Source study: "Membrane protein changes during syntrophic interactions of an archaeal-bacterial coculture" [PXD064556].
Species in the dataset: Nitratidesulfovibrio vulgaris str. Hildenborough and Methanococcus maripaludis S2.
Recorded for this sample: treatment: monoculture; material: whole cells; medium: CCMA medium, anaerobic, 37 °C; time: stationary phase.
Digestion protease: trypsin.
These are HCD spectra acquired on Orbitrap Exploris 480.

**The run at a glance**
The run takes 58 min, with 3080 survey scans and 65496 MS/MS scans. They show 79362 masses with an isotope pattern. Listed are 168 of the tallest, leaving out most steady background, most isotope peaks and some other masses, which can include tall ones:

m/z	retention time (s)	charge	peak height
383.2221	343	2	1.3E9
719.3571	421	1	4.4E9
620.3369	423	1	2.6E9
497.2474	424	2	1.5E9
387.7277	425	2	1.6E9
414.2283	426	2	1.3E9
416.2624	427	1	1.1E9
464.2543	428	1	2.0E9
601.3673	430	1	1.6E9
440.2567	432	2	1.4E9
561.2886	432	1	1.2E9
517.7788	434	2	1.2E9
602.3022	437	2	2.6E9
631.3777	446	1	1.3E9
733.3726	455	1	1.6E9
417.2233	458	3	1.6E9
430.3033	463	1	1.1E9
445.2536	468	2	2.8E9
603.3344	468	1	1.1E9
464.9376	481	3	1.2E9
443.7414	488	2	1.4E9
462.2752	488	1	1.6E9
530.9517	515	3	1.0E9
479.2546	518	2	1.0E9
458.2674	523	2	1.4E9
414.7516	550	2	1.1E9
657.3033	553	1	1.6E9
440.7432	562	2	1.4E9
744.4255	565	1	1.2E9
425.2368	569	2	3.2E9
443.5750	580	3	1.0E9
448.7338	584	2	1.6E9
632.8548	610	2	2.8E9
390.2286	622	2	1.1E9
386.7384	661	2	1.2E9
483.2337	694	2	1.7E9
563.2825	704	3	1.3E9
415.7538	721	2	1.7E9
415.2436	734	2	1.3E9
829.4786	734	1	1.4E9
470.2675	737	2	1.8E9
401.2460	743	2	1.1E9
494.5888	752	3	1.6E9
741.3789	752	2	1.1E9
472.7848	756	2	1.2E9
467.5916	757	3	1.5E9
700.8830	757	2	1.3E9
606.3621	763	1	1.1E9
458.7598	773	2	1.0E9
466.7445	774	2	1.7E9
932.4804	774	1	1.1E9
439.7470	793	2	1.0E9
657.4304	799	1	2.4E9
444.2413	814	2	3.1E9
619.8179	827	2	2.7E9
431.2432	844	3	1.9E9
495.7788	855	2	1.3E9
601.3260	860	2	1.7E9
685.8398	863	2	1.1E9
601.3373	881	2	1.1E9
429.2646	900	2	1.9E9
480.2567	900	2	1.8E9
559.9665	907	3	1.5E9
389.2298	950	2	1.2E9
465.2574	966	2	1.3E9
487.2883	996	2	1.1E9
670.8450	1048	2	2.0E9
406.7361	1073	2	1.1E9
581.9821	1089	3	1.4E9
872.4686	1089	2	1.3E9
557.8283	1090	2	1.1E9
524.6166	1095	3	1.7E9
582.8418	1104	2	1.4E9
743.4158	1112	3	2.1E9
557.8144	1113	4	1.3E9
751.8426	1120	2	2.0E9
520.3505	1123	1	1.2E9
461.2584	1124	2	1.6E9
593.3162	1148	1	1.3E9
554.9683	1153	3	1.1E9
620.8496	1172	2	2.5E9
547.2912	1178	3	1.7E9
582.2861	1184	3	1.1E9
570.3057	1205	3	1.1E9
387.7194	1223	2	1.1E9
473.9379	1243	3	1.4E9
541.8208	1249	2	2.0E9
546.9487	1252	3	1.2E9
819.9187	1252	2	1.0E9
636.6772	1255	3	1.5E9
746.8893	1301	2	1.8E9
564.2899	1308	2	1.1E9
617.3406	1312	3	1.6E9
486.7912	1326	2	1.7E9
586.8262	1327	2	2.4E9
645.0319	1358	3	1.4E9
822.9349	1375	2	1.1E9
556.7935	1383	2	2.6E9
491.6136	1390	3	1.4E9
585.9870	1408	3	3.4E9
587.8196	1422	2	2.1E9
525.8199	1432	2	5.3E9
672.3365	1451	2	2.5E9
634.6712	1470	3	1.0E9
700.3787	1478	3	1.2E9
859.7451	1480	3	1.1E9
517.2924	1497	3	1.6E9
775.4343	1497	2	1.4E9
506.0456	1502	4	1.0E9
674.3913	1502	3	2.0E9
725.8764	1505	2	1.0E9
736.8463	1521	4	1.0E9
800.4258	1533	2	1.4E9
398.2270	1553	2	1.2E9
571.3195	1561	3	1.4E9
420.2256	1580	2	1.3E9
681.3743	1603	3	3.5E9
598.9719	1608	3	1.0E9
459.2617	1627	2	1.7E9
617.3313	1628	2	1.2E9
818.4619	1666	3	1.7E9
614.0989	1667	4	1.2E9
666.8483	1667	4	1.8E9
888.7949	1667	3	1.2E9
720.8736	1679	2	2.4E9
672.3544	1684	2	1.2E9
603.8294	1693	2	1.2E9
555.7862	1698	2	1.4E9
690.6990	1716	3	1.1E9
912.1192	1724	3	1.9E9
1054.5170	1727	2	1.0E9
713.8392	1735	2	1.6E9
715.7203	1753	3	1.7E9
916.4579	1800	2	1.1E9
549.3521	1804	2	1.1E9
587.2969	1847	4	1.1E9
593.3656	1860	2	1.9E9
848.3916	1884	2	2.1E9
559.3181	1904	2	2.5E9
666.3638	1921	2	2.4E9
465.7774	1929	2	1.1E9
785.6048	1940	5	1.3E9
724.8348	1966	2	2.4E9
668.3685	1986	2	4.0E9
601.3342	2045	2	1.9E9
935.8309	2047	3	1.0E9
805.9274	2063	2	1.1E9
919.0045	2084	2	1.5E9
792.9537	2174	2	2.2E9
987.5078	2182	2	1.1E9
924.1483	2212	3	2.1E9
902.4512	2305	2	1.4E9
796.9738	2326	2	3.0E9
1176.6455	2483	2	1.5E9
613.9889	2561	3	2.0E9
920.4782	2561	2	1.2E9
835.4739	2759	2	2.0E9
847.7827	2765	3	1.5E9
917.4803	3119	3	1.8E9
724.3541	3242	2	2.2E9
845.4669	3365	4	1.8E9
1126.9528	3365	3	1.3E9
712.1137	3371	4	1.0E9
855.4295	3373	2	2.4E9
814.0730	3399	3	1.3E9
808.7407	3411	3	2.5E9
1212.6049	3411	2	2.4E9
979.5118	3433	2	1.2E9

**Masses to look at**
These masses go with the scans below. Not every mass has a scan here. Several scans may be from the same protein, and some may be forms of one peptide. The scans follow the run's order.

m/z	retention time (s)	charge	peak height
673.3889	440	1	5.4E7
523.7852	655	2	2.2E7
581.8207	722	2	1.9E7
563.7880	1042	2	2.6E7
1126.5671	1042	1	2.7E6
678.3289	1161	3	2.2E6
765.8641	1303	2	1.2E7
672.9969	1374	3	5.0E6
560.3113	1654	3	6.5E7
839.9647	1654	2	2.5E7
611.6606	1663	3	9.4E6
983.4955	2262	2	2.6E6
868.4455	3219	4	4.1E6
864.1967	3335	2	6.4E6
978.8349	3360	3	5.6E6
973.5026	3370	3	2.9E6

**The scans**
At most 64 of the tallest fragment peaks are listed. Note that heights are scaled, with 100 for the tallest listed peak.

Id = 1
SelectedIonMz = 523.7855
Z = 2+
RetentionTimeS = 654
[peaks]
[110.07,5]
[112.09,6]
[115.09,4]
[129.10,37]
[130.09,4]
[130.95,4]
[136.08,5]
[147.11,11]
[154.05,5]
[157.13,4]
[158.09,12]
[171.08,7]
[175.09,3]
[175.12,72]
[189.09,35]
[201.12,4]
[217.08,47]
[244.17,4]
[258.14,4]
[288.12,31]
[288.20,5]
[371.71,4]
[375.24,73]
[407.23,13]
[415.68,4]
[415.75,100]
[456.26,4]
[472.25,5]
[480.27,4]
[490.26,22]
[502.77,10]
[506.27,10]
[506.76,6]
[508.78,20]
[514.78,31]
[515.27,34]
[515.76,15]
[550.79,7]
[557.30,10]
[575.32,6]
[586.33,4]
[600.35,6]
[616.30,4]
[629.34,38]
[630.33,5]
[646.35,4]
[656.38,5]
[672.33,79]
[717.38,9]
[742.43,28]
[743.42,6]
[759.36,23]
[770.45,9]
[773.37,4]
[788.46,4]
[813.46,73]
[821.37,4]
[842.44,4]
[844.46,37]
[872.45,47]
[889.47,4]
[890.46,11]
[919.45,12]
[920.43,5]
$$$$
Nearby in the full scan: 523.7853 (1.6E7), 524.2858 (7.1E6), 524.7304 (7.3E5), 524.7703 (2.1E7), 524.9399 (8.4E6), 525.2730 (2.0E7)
Assignment: SEAIRDSIR (confidence 99%)
Protein: Putative nickel-responsive regulator (MMP0020, Q6M197) (or a close relative)
What each peak is: y1 at 175.12 | y2 at 288.20 | y3 at 375.24 | y4 at 490.26 | y7++ at 415.75 | y8++ at 480.27 | b2 at 217.08 | b3 at 288.12 | b5 at 557.30 | b6 at 672.33 | b7 at 759.36 | b8 at 872.45 | y1-NH3 at 158.09 | y4-H2O at 472.25 | y5-NH3 at 629.34 | y6-NH3 at 742.43 | y6-NH3++ at 371.71 | y7-NH3 at 813.46 | y7-NH3++ at 407.23 | a2 at 189.09 | a8 at 844.46 | precursor-H2O++ at 514.78 | precursor-NH3++ at 515.27 | internal SI at 201.12 | internal AIRD at 456.26 | R-NH3 immonium at 112.09

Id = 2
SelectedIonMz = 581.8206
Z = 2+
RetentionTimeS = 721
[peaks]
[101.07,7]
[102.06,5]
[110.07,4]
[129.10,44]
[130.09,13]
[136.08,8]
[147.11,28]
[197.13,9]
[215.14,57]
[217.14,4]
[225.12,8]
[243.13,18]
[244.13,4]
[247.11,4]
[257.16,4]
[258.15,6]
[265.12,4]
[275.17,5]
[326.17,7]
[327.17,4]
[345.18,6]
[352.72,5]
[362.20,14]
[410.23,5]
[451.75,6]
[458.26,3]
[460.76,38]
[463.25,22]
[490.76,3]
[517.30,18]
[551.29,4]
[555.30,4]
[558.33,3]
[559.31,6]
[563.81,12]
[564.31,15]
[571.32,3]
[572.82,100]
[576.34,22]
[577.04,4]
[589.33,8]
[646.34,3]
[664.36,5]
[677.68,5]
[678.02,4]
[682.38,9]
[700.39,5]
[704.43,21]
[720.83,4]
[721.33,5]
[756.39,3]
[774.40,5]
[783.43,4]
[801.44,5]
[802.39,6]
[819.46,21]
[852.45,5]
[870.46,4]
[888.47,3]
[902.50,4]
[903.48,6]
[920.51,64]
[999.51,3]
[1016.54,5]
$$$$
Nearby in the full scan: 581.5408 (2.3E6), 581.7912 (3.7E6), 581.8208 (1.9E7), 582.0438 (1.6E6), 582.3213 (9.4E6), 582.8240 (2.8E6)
Assignment: ELTDKLTSQK (confidence 99%)
Protein: Putative nickel-responsive regulator (MMP0020, Q6M197)
What each peak is: y1 at 147.11 | y2 at 275.17 | y3 at 362.20 | y4 at 463.25 | y5 at 576.34 | y6 at 704.43 | y6++ at 352.72 | y7 at 819.46 | y7++ at 410.23 | y8 at 920.51 | y8++ at 460.76 | y9++ at 517.30 | b2 at 243.13 | b6 at 700.39 | b7 at 801.44 | b8 at 888.47 | b9 at 1016.54 | y1-H2O at 129.10 | y1-NH3 at 130.09 | y2-H2O at 257.16 | y2-NH3 at 258.15 | y3-NH3 at 345.18 | y5-H2O at 558.33 | y5-NH3 at 559.31 | y8-H2O at 902.50 | y8-NH3 at 903.48 | y8-H2O++ at 451.75 | b2-H2O at 225.12 | b3-H2O at 326.17 | b6-H2O at 682.38 | b7-H2O at 783.43 | b8-H2O at 870.46 | b9-NH3 at 999.51 | a1 at 102.06 | a2 at 215.14 | precursor-H2O++ at 572.82 | internal DK at 244.13 | internal LTDK at 458.26 | Q immonium at 101.07

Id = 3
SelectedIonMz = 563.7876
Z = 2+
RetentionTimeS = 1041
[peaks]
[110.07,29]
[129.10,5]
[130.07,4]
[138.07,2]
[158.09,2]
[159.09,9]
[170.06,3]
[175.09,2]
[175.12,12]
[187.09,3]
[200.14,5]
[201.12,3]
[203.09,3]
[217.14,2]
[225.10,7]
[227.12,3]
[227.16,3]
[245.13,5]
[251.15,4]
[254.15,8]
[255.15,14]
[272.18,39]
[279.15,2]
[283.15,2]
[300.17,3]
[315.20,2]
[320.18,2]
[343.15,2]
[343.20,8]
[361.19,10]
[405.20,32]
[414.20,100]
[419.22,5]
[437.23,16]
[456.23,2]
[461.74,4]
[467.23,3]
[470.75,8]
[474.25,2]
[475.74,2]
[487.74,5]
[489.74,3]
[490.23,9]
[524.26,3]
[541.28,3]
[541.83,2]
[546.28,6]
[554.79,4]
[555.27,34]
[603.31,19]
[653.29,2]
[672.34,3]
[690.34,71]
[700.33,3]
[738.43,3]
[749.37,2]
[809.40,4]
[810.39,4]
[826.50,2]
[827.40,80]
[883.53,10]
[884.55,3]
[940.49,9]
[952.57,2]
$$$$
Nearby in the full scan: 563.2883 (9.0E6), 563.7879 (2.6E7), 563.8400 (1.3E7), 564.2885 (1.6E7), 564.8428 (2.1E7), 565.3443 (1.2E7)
Assignment: WIHSLEGER (confidence 99%)
Protein: Putative nickel-responsive regulator (MMP0020, Q6M197)
What each peak is: y1 at 175.12 | y3 at 361.19 | y4 at 490.23 | y5 at 603.31 | y6 at 690.34 | y7 at 827.40 | y7++ at 414.20 | y8 at 940.49 | y8++ at 470.75 | b2 at 300.17 | b3 at 437.23 | b4 at 524.26 | y1-NH3 at 158.09 | y7-H2O at 809.40 | y7-H2O++ at 405.20 | y8-H2O++ at 461.74 | b3-H2O at 419.22 | a2 at 272.18 | precursor-H2O++ at 554.79 | precursor-NH3++ at 555.27 | internal SL at 201.12 | internal HS at 225.10 | internal IH at 251.15 | internal HSLE at 467.23 | H immonium at 110.07 | W immonium at 159.09

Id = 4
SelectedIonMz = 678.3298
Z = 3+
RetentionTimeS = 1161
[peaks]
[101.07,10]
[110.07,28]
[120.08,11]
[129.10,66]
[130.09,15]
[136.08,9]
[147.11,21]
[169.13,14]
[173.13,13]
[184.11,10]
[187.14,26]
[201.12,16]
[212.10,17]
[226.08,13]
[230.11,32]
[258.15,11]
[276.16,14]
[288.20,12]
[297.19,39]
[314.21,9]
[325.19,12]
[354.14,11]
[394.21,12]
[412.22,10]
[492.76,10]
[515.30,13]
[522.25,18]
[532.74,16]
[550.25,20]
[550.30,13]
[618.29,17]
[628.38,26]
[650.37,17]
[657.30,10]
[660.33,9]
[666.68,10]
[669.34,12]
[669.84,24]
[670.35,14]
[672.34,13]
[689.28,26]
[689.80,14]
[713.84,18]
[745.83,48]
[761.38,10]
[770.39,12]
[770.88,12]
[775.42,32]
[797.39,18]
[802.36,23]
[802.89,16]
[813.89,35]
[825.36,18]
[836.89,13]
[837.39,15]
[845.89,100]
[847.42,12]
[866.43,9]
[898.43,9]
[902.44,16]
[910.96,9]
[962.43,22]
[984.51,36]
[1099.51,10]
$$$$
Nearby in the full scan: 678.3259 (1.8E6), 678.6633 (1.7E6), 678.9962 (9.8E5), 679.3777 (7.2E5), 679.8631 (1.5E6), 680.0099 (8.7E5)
Assignment: AGTISIIYDHHSTDVM[+15.9949]EK (confidence 99%)
Protein: Putative nickel-responsive regulator (MMP0020, Q6M197) (or a close relative)
What each peak is: y1 at 147.11 | y2 at 276.16 | y3++ at 212.10 | y4 at 522.25 | y7 at 825.36 | y8 at 962.43 | y9 at 1099.51 | y9++ at 550.25 | y11++ at 689.28 | y12++ at 745.83 | y13++ at 802.36 | y14++ at 845.89 | y15++ at 902.44 | b3 at 230.11 | y1-H2O at 129.10 | y1-NH3 at 130.09 | y2-H2O at 258.15 | y8-CH4SO at 898.43 | y12-CH4SO++ at 713.84 | y14-CH4SO++ at 813.89 | y14-H2O++ at 836.89 | y14-NH3++ at 837.39 | b4-H2O at 325.19 | b5-H2O at 412.22 | a2 at 101.07 | internal IS-CO at 173.13 | internal IS at 201.12 | internal ISI at 314.21 | H immonium at 110.07 | Y immonium at 136.08

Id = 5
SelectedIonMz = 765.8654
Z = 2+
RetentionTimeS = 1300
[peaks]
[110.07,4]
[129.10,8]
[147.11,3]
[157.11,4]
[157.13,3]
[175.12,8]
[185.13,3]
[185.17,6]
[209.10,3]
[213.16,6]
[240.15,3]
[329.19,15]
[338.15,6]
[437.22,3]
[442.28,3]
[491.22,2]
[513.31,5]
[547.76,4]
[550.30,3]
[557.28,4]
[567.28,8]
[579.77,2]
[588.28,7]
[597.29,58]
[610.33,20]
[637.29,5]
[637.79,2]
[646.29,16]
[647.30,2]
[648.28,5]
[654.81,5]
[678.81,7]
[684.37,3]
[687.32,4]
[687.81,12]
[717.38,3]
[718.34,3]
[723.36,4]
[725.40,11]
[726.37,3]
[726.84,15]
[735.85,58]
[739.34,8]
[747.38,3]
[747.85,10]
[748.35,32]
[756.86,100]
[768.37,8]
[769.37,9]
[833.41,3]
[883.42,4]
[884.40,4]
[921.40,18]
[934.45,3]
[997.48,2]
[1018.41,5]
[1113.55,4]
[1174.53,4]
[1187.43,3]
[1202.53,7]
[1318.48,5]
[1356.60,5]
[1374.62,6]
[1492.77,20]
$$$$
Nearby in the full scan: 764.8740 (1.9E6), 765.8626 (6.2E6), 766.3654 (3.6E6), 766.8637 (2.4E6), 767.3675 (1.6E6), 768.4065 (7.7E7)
Assignment: unidentified

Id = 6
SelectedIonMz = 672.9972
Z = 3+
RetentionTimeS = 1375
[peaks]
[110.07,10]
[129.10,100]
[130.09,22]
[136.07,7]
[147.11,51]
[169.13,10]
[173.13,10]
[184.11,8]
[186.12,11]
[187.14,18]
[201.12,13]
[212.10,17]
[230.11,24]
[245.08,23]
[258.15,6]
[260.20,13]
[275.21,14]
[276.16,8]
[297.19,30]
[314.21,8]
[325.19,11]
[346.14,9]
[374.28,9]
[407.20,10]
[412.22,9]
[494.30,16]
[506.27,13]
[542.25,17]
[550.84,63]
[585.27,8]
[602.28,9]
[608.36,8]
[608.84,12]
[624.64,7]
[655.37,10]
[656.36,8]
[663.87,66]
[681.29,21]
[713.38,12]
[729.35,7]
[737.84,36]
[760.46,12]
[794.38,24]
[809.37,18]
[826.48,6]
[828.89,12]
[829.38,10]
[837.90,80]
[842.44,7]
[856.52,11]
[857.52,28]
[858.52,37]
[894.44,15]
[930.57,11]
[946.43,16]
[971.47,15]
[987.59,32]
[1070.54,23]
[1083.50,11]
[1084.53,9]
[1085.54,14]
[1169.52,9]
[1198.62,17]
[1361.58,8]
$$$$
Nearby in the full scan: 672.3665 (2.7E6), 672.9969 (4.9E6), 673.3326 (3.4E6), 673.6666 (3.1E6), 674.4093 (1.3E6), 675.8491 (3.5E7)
Compared with scan 4, the neutral mass is about 16.00 Da lighter. Shared peaks include scan 4's b3, y1 and y2. Shifted by that mass, divided by the ion's charge: that scan's y4 to 506.27, y7 to 809.37, y8 to 946.43, y9 to 1083.50, y9++ to 542.25.
Assignment: AGTISIIYDHHSTDVMEK (confidence 99%)
Protein: Putative nickel-responsive regulator (MMP0020, Q6M197) (or a close relative)
What each peak is: y1 at 147.11 | y2 at 276.16 | y3 at 407.20 | y4 at 506.27 | y7 at 809.37 | y8 at 946.43 | y9 at 1083.50 | y9++ at 542.25 | y11 at 1361.58 | y11++ at 681.29 | y12++ at 737.84 | y13++ at 794.38 | y14++ at 837.90 | y15++ at 894.44 | b3 at 230.11 | y1-H2O at 129.10 | y1-NH3 at 130.09 | y2-H2O at 258.15 | y14-H2O++ at 828.89 | y14-NH3++ at 829.38 | b3-H2O at 212.10 | b4-H2O at 325.19 | b5-H2O at 412.22 | internal ISI at 314.21 | H immonium at 110.07 | Y immonium at 136.07

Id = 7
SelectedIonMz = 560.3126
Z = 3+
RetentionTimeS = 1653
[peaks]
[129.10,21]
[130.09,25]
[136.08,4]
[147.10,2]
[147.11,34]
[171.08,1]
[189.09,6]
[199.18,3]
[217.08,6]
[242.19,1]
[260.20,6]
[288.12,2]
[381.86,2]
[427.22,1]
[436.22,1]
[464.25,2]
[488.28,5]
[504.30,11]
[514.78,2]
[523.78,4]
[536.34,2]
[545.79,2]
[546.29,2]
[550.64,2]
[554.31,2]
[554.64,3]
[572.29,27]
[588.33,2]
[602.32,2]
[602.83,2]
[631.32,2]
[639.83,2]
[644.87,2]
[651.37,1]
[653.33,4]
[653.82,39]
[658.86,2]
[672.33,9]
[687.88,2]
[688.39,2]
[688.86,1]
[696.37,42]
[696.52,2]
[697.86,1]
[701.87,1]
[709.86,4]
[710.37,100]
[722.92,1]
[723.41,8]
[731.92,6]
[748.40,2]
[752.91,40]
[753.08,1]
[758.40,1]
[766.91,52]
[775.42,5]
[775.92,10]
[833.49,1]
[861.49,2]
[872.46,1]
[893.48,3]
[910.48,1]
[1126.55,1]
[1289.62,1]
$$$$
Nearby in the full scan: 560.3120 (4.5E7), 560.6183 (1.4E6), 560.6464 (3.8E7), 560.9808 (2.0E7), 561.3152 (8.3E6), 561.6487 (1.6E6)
Relative to scan 1, the neutral mass is about 632.36 Da heavier. Shared peaks include that scan's b2, b3 and b6. Shifted by that mass, divided by the ion's charge: that scan's y7++ to 731.92 (y12++ here).
Assignment: SEAIRDSIRDYLIK (confidence 99%)
Protein: Putative nickel-responsive regulator (MMP0020, Q6M197) (or a close relative)
What each peak is: y1 at 147.11 | y2 at 260.20 | y4 at 536.34 | y5 at 651.37 | y8++ at 504.30 | y12++ at 731.92 | y12+++ at 488.28 | b2 at 217.08 | b3 at 288.12 | b6 at 672.33 | b9++ at 514.78 | b10++ at 572.29 | b11++ at 653.82 | b12++ at 710.37 | b13++ at 766.91 | y1-H2O at 129.10 | y1-NH3 at 130.09 | y2-H2O at 242.19 | y12-H2O++ at 722.92 | y12-NH3++ at 723.41 | b10-NH3 at 1126.55 | b11-NH3 at 1289.62 | b13-NH3++ at 758.40 | a2 at 189.09 | precursor-H2O+++ at 554.31 | precursor-NH3+++ at 554.64 | Y immonium at 136.08

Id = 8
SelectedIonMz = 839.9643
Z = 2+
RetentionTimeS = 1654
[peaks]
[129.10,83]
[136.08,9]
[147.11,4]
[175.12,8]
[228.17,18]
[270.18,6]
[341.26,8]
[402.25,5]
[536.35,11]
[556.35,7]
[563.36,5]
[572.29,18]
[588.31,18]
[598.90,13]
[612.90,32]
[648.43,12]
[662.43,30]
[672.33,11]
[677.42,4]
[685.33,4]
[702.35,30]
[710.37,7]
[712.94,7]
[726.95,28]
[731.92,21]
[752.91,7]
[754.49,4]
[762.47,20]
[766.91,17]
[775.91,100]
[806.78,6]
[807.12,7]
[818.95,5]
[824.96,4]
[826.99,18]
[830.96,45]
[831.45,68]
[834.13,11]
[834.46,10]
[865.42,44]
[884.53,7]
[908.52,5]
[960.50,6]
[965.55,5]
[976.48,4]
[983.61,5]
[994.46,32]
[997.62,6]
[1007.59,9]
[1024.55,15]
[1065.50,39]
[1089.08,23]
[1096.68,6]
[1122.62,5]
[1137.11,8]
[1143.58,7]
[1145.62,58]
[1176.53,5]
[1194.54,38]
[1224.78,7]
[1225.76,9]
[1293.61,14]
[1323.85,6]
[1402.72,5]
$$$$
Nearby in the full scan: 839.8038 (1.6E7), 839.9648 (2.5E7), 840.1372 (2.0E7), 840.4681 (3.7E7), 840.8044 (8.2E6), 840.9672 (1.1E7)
The same neutral mass as scan 7, at another charge and at about the same time. Recurring here: that scan's b6, b10++, b12++, b13++, y1, y4 and y12++.
Assignment: SEAIRDSIRDYLIK (confidence 90%)
Protein: Putative nickel-responsive regulator (MMP0020, Q6M197) (or a close relative)
What each peak is: y1 at 147.11 | y4 at 536.35 | y8 at 1007.59 | y9 at 1122.62 | y12++ at 731.92 | b6 at 672.33 | b10 at 1143.58 | b10++ at 572.29 | b12++ at 710.37 | b13++ at 766.91 | y1-H2O at 129.10 | precursor-H2O++ at 830.96 | precursor-NH3++ at 831.45 | Y immonium at 136.08

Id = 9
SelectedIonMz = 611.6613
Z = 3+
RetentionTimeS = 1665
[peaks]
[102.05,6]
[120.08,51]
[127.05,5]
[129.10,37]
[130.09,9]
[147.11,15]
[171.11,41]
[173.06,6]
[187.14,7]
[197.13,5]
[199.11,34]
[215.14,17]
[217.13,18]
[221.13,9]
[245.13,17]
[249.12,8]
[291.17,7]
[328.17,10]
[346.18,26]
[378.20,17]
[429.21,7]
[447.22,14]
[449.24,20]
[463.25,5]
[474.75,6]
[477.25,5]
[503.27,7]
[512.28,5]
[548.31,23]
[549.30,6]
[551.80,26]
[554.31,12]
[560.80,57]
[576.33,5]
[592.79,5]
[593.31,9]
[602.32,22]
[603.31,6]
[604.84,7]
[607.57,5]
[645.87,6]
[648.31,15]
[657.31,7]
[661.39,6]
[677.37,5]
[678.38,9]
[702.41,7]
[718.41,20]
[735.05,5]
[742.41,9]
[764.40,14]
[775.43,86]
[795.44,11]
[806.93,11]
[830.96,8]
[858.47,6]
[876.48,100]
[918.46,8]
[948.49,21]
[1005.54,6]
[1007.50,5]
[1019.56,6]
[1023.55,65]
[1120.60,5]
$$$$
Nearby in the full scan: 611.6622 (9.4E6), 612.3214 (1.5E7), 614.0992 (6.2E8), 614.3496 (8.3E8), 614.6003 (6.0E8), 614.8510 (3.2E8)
Against scan 2, the neutral mass is about 670.34 Da heavier. The peaks in common include that scan's y1, y4 and y5.
Assignment: GDAGEIKELTDKLTSQK (confidence 90%)
Protein: Putative nickel-responsive regulator (MMP0020, Q6M197)
What each peak is: y1 at 147.11 | y4 at 463.25 | y5 at 576.33 | y11++ at 645.87 | y12++ at 702.41 | y14++ at 795.44 | y15++ at 830.96 | y15+++ at 554.31 | b2 at 173.06 | y1-H2O at 129.10 | y1-NH3 at 130.09 | E immonium at 102.05

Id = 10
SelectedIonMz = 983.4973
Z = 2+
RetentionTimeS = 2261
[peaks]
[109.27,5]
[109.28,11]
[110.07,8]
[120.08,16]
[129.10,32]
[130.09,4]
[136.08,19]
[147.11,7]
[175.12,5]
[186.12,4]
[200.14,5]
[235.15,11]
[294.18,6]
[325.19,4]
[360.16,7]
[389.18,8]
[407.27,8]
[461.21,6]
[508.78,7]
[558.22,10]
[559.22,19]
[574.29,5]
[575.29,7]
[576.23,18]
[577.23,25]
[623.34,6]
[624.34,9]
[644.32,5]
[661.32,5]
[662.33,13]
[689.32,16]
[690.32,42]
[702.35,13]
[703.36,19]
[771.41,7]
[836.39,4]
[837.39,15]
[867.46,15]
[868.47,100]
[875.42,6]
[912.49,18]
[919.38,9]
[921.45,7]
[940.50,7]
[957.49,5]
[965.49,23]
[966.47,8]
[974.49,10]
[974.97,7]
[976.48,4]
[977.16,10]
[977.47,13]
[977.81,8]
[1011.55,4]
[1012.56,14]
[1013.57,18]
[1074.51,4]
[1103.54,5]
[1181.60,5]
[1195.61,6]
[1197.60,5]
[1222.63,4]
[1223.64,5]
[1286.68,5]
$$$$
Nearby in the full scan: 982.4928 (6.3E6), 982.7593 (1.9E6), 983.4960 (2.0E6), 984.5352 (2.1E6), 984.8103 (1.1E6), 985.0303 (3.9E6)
Assignment: DEIGVIGIDDAPFSKFDK (confidence 45%)
Protein: UPF0215 protein HNP93_000120 (HNP93_000120, A0A7J9P7M4), if the peptide is right
What each peak is: y1 at 147.11 | y5 at 624.34 | y6 at 771.41 | y7 at 868.47 | b9 at 912.49 | b12 at 1195.61 | y1-H2O at 129.10 | y1-NH3 at 130.09 | y12-H2O++ at 661.32 | precursor-H2O++ at 974.49 | precursor-NH3++ at 974.97 | F immonium at 120.08

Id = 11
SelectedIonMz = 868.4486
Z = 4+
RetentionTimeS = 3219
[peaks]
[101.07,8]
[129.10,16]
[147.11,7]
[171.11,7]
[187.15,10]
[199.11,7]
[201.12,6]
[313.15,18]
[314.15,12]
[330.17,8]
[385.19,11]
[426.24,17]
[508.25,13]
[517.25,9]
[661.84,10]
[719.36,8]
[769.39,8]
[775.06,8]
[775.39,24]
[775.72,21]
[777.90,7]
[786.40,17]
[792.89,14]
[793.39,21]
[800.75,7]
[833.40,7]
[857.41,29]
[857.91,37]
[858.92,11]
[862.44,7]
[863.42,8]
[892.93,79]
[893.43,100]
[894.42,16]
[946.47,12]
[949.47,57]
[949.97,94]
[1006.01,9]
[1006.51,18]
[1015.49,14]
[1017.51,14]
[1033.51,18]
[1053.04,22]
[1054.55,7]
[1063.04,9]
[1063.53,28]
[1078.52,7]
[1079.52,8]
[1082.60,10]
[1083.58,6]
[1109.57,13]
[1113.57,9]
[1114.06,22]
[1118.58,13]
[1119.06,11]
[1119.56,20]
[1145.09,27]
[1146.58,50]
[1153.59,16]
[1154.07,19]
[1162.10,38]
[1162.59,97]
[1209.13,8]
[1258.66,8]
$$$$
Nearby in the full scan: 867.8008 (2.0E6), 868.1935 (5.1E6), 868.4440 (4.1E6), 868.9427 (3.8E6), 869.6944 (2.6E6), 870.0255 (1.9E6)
Assignment: VDM[+15.9949]DRISISLPTNLLAEFDEIIEERGYASR selected as M+2 (confidence 85%)
Protein: Putative nickel-responsive regulator (MMP0020, Q6M197) (or a close relative)
What each peak is: y11++ at 661.84 | y12++ at 719.36 | y13++ at 792.89 | y14++ at 857.41 | y15++ at 892.93 | y16++ at 949.47 | y17++ at 1006.01 | y18++ at 1063.04 | y19++ at 1113.57 | y20++ at 1162.10 | y20+++ at 775.06 | b7 at 833.40 | b8 at 946.47 | b9 at 1033.51 | b9++ at 517.25 | b10 at 1146.58 | b14++ at 786.40 | y9-NH3 at 1063.53 | y20-NH3++ at 1153.59 | b7-CH4SO at 769.39 | b9-H2O at 1015.49 | b9-H2O++ at 508.25 | b10-CH4SO at 1082.60 | b14-NH3++ at 777.90 | precursor-H2O++++ at 863.42 | internal PTN at 313.15 | internal LPTN at 426.24 | y20+++ isotope at 775.39 | y13++ isotope at 793.39 | y15++ isotope at 893.43 | y16++ isotope at 949.97 | y17++ isotope at 1006.51

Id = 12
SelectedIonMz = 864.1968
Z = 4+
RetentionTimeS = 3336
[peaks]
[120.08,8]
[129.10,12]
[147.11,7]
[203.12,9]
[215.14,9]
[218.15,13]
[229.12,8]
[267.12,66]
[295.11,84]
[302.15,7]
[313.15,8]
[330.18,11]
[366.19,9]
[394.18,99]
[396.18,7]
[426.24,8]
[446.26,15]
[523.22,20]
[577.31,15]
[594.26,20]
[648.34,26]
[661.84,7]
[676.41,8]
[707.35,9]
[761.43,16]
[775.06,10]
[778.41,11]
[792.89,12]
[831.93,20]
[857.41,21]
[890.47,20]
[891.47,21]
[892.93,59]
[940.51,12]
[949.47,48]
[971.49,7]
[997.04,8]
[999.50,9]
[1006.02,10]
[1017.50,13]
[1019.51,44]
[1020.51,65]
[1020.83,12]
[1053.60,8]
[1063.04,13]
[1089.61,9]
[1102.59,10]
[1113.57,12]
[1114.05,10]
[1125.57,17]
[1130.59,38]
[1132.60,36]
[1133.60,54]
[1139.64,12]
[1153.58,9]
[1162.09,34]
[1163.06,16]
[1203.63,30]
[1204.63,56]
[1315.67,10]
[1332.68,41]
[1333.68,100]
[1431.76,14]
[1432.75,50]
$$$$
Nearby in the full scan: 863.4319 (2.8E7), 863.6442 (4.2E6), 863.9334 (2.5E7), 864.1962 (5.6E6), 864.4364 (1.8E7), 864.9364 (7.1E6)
Assignment: VDMDRISISLPTNLLAEFDEIIEERGYASR selected as M+1 (confidence 90%)
Protein: Putative nickel-responsive regulator (MMP0020, Q6M197) (or a close relative)
What each peak is: y11++ at 661.84 | y13++ at 792.89 | y14++ at 857.41 | y15++ at 892.93 | y16++ at 949.47 | y17++ at 1006.02 | y18++ at 1063.04 | y19++ at 1113.57 | y20++ at 1162.09 | y20+++ at 775.06 | b9 at 1017.50 | b10 at 1130.59 | b14++ at 778.41 | y20-NH3++ at 1153.58 | b9-H2O at 999.50 | a10 at 1102.59 | internal PTN at 313.15 | internal LPTN at 426.24 | F immonium at 120.08

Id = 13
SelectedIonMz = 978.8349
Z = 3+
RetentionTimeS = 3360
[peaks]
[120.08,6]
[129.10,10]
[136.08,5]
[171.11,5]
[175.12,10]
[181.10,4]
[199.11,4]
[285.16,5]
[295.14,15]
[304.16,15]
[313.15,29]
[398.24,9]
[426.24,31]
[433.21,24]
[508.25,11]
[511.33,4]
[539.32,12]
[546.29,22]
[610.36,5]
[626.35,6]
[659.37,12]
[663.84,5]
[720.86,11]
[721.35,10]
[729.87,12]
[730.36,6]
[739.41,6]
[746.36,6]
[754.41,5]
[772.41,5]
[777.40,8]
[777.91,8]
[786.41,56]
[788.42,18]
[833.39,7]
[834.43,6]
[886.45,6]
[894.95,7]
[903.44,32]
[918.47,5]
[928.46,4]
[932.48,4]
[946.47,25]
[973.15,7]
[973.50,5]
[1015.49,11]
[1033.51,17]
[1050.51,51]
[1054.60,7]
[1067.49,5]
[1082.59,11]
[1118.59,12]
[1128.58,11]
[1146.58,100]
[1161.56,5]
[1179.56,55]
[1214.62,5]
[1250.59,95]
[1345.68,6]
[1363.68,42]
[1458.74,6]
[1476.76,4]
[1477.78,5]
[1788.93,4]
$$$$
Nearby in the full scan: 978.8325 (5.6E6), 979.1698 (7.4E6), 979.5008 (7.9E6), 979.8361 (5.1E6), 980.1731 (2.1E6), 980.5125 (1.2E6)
Assignment: VDM[+15.9949]DRISISLPTNLLAEFDEIIEER (confidence 99%)
Protein: Putative nickel-responsive regulator (MMP0020, Q6M197) (or a close relative)
What each peak is: y1 at 175.12 | y2 at 304.16 | y3 at 433.21 | y4 at 546.29 | y5 at 659.37 | y6 at 788.42 | y7 at 903.44 | y8 at 1050.51 | y9 at 1179.56 | y10 at 1250.59 | y11 at 1363.68 | y12 at 1476.76 | y15++ at 894.95 | b6 at 746.36 | b7 at 833.39 | b8 at 946.47 | b9 at 1033.51 | b10 at 1146.58 | b13 at 1458.74 | b13++ at 729.87 | b14++ at 786.41 | b8-H2O at 928.46 | b9-H2O at 1015.49 | b9-H2O++ at 508.25 | b10-CH4SO at 1082.59 | b10-H2O at 1128.58 | b12-H2O++ at 663.84 | b13-H2O++ at 720.86 | b13-NH3++ at 721.35 | b14-H2O++ at 777.40 | b15-NH3++ at 834.43 | a8 at 918.47 | a10 at 1118.59 | precursor-NH3+++ at 973.15 | internal PT-CO at 171.11 | internal PT-H2O at 181.10 | internal PT at 199.11 | internal PTN-H2O at 295.14 | internal PTN at 313.15 | internal LPTN at 426.24 | internal PTNLL at 539.32 | internal PTNLLA at 610.36 | F immonium at 120.08 | b14-H2O++ isotope at 777.91

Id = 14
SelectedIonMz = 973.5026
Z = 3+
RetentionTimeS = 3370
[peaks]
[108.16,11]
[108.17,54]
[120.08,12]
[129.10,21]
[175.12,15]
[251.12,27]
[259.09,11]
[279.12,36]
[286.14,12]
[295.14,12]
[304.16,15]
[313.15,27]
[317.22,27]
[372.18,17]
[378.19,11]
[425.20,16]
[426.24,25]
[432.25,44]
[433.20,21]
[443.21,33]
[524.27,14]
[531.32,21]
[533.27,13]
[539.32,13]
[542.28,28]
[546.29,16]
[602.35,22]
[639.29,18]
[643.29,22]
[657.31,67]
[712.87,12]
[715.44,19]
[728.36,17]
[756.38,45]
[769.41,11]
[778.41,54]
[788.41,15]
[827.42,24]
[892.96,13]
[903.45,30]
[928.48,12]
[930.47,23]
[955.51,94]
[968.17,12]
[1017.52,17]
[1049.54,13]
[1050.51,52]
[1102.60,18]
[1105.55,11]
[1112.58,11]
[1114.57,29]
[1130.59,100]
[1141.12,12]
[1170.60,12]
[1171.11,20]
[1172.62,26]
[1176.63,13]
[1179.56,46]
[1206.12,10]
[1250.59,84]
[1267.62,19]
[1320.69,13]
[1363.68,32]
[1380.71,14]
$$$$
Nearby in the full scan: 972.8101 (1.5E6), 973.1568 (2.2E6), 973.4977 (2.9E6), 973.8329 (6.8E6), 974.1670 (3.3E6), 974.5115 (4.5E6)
Relative to scan 13, this peptide measures about 16.00 Da lighter. The peaks in common include that scan's y3, y4, y6, y7, y8, y9, y10 and y11. Moved by the same mass, divided by the ion's charge: that scan's b8 to 930.47, b10 to 1130.59, b14++ to 778.41.
Assignment: VDMDRISISLPTNLLAEFDEIIEER (confidence 99%)
Protein: Putative nickel-responsive regulator (MMP0020, Q6M197) (or a close relative)
What each peak is: y1 at 175.12 | y2 at 304.16 | y3 at 433.20 | y4 at 546.29 | y6 at 788.41 | y7 at 903.45 | y8 at 1050.51 | y9 at 1179.56 | y10 at 1250.59 | y11 at 1363.68 | b8 at 930.47 | b10 at 1130.59 | b14++ at 778.41 | b10-H2O at 1112.58 | b13-H2O++ at 712.87 | b14-H2O++ at 769.41 | a10 at 1102.60 | internal PTN-H2O at 295.14 | internal PTN at 313.15 | internal IEE at 372.18 | internal LPTN at 426.24 | internal PTNLL at 539.32 | F immonium at 120.08

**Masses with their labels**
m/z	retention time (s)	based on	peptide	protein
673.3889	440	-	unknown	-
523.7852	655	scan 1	SEAIRDSIR	MMP0020 (or a close relative)
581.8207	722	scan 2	ELTDKLTSQK	MMP0020
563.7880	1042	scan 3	WIHSLEGER	MMP0020
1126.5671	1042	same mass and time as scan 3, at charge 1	WIHSLEGER	MMP0020
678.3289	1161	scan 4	AGTISIIYDHHSTDVM[+15.9949]EK	MMP0020 (or a close relative)
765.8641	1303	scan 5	unknown	-
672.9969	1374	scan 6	AGTISIIYDHHSTDVMEK	MMP0020 (or a close relative)
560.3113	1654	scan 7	SEAIRDSIRDYLIK	MMP0020 (or a close relative)
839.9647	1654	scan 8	SEAIRDSIRDYLIK	MMP0020 (or a close relative)
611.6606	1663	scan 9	GDAGEIKELTDKLTSQK	MMP0020
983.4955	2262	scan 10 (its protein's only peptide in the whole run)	DEIGVIGIDDAPFSKFDK (only a guess)	UPF0215 protein HNP93_000120 (A0A7J9P7M4), if the peptide is right (rests on one peptide)
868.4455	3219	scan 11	VDM[+15.9949]DRISISLPTNLLAEFDEIIEERGYASR selected as M+2	MMP0020 (or a close relative)
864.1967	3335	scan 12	VDMDRISISLPTNLLAEFDEIIEERGYASR selected as M+1	MMP0020 (or a close relative)
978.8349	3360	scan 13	VDM[+15.9949]DRISISLPTNLLAEFDEIIEER	MMP0020 (or a close relative)
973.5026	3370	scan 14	VDMDRISISLPTNLLAEFDEIIEER	MMP0020 (or a close relative)

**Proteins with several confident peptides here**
- Scans 1, 2, 3, 4, 6, 7, 8, 9, 11, 12, 13 and 14: 8 peptides of Putative nickel-responsive regulator (MMP0020, Q6M197). These scans cover residues 2-45, 48-74 and 107-123 of its 141 residues. 5 of the peptides could also come from a close relative.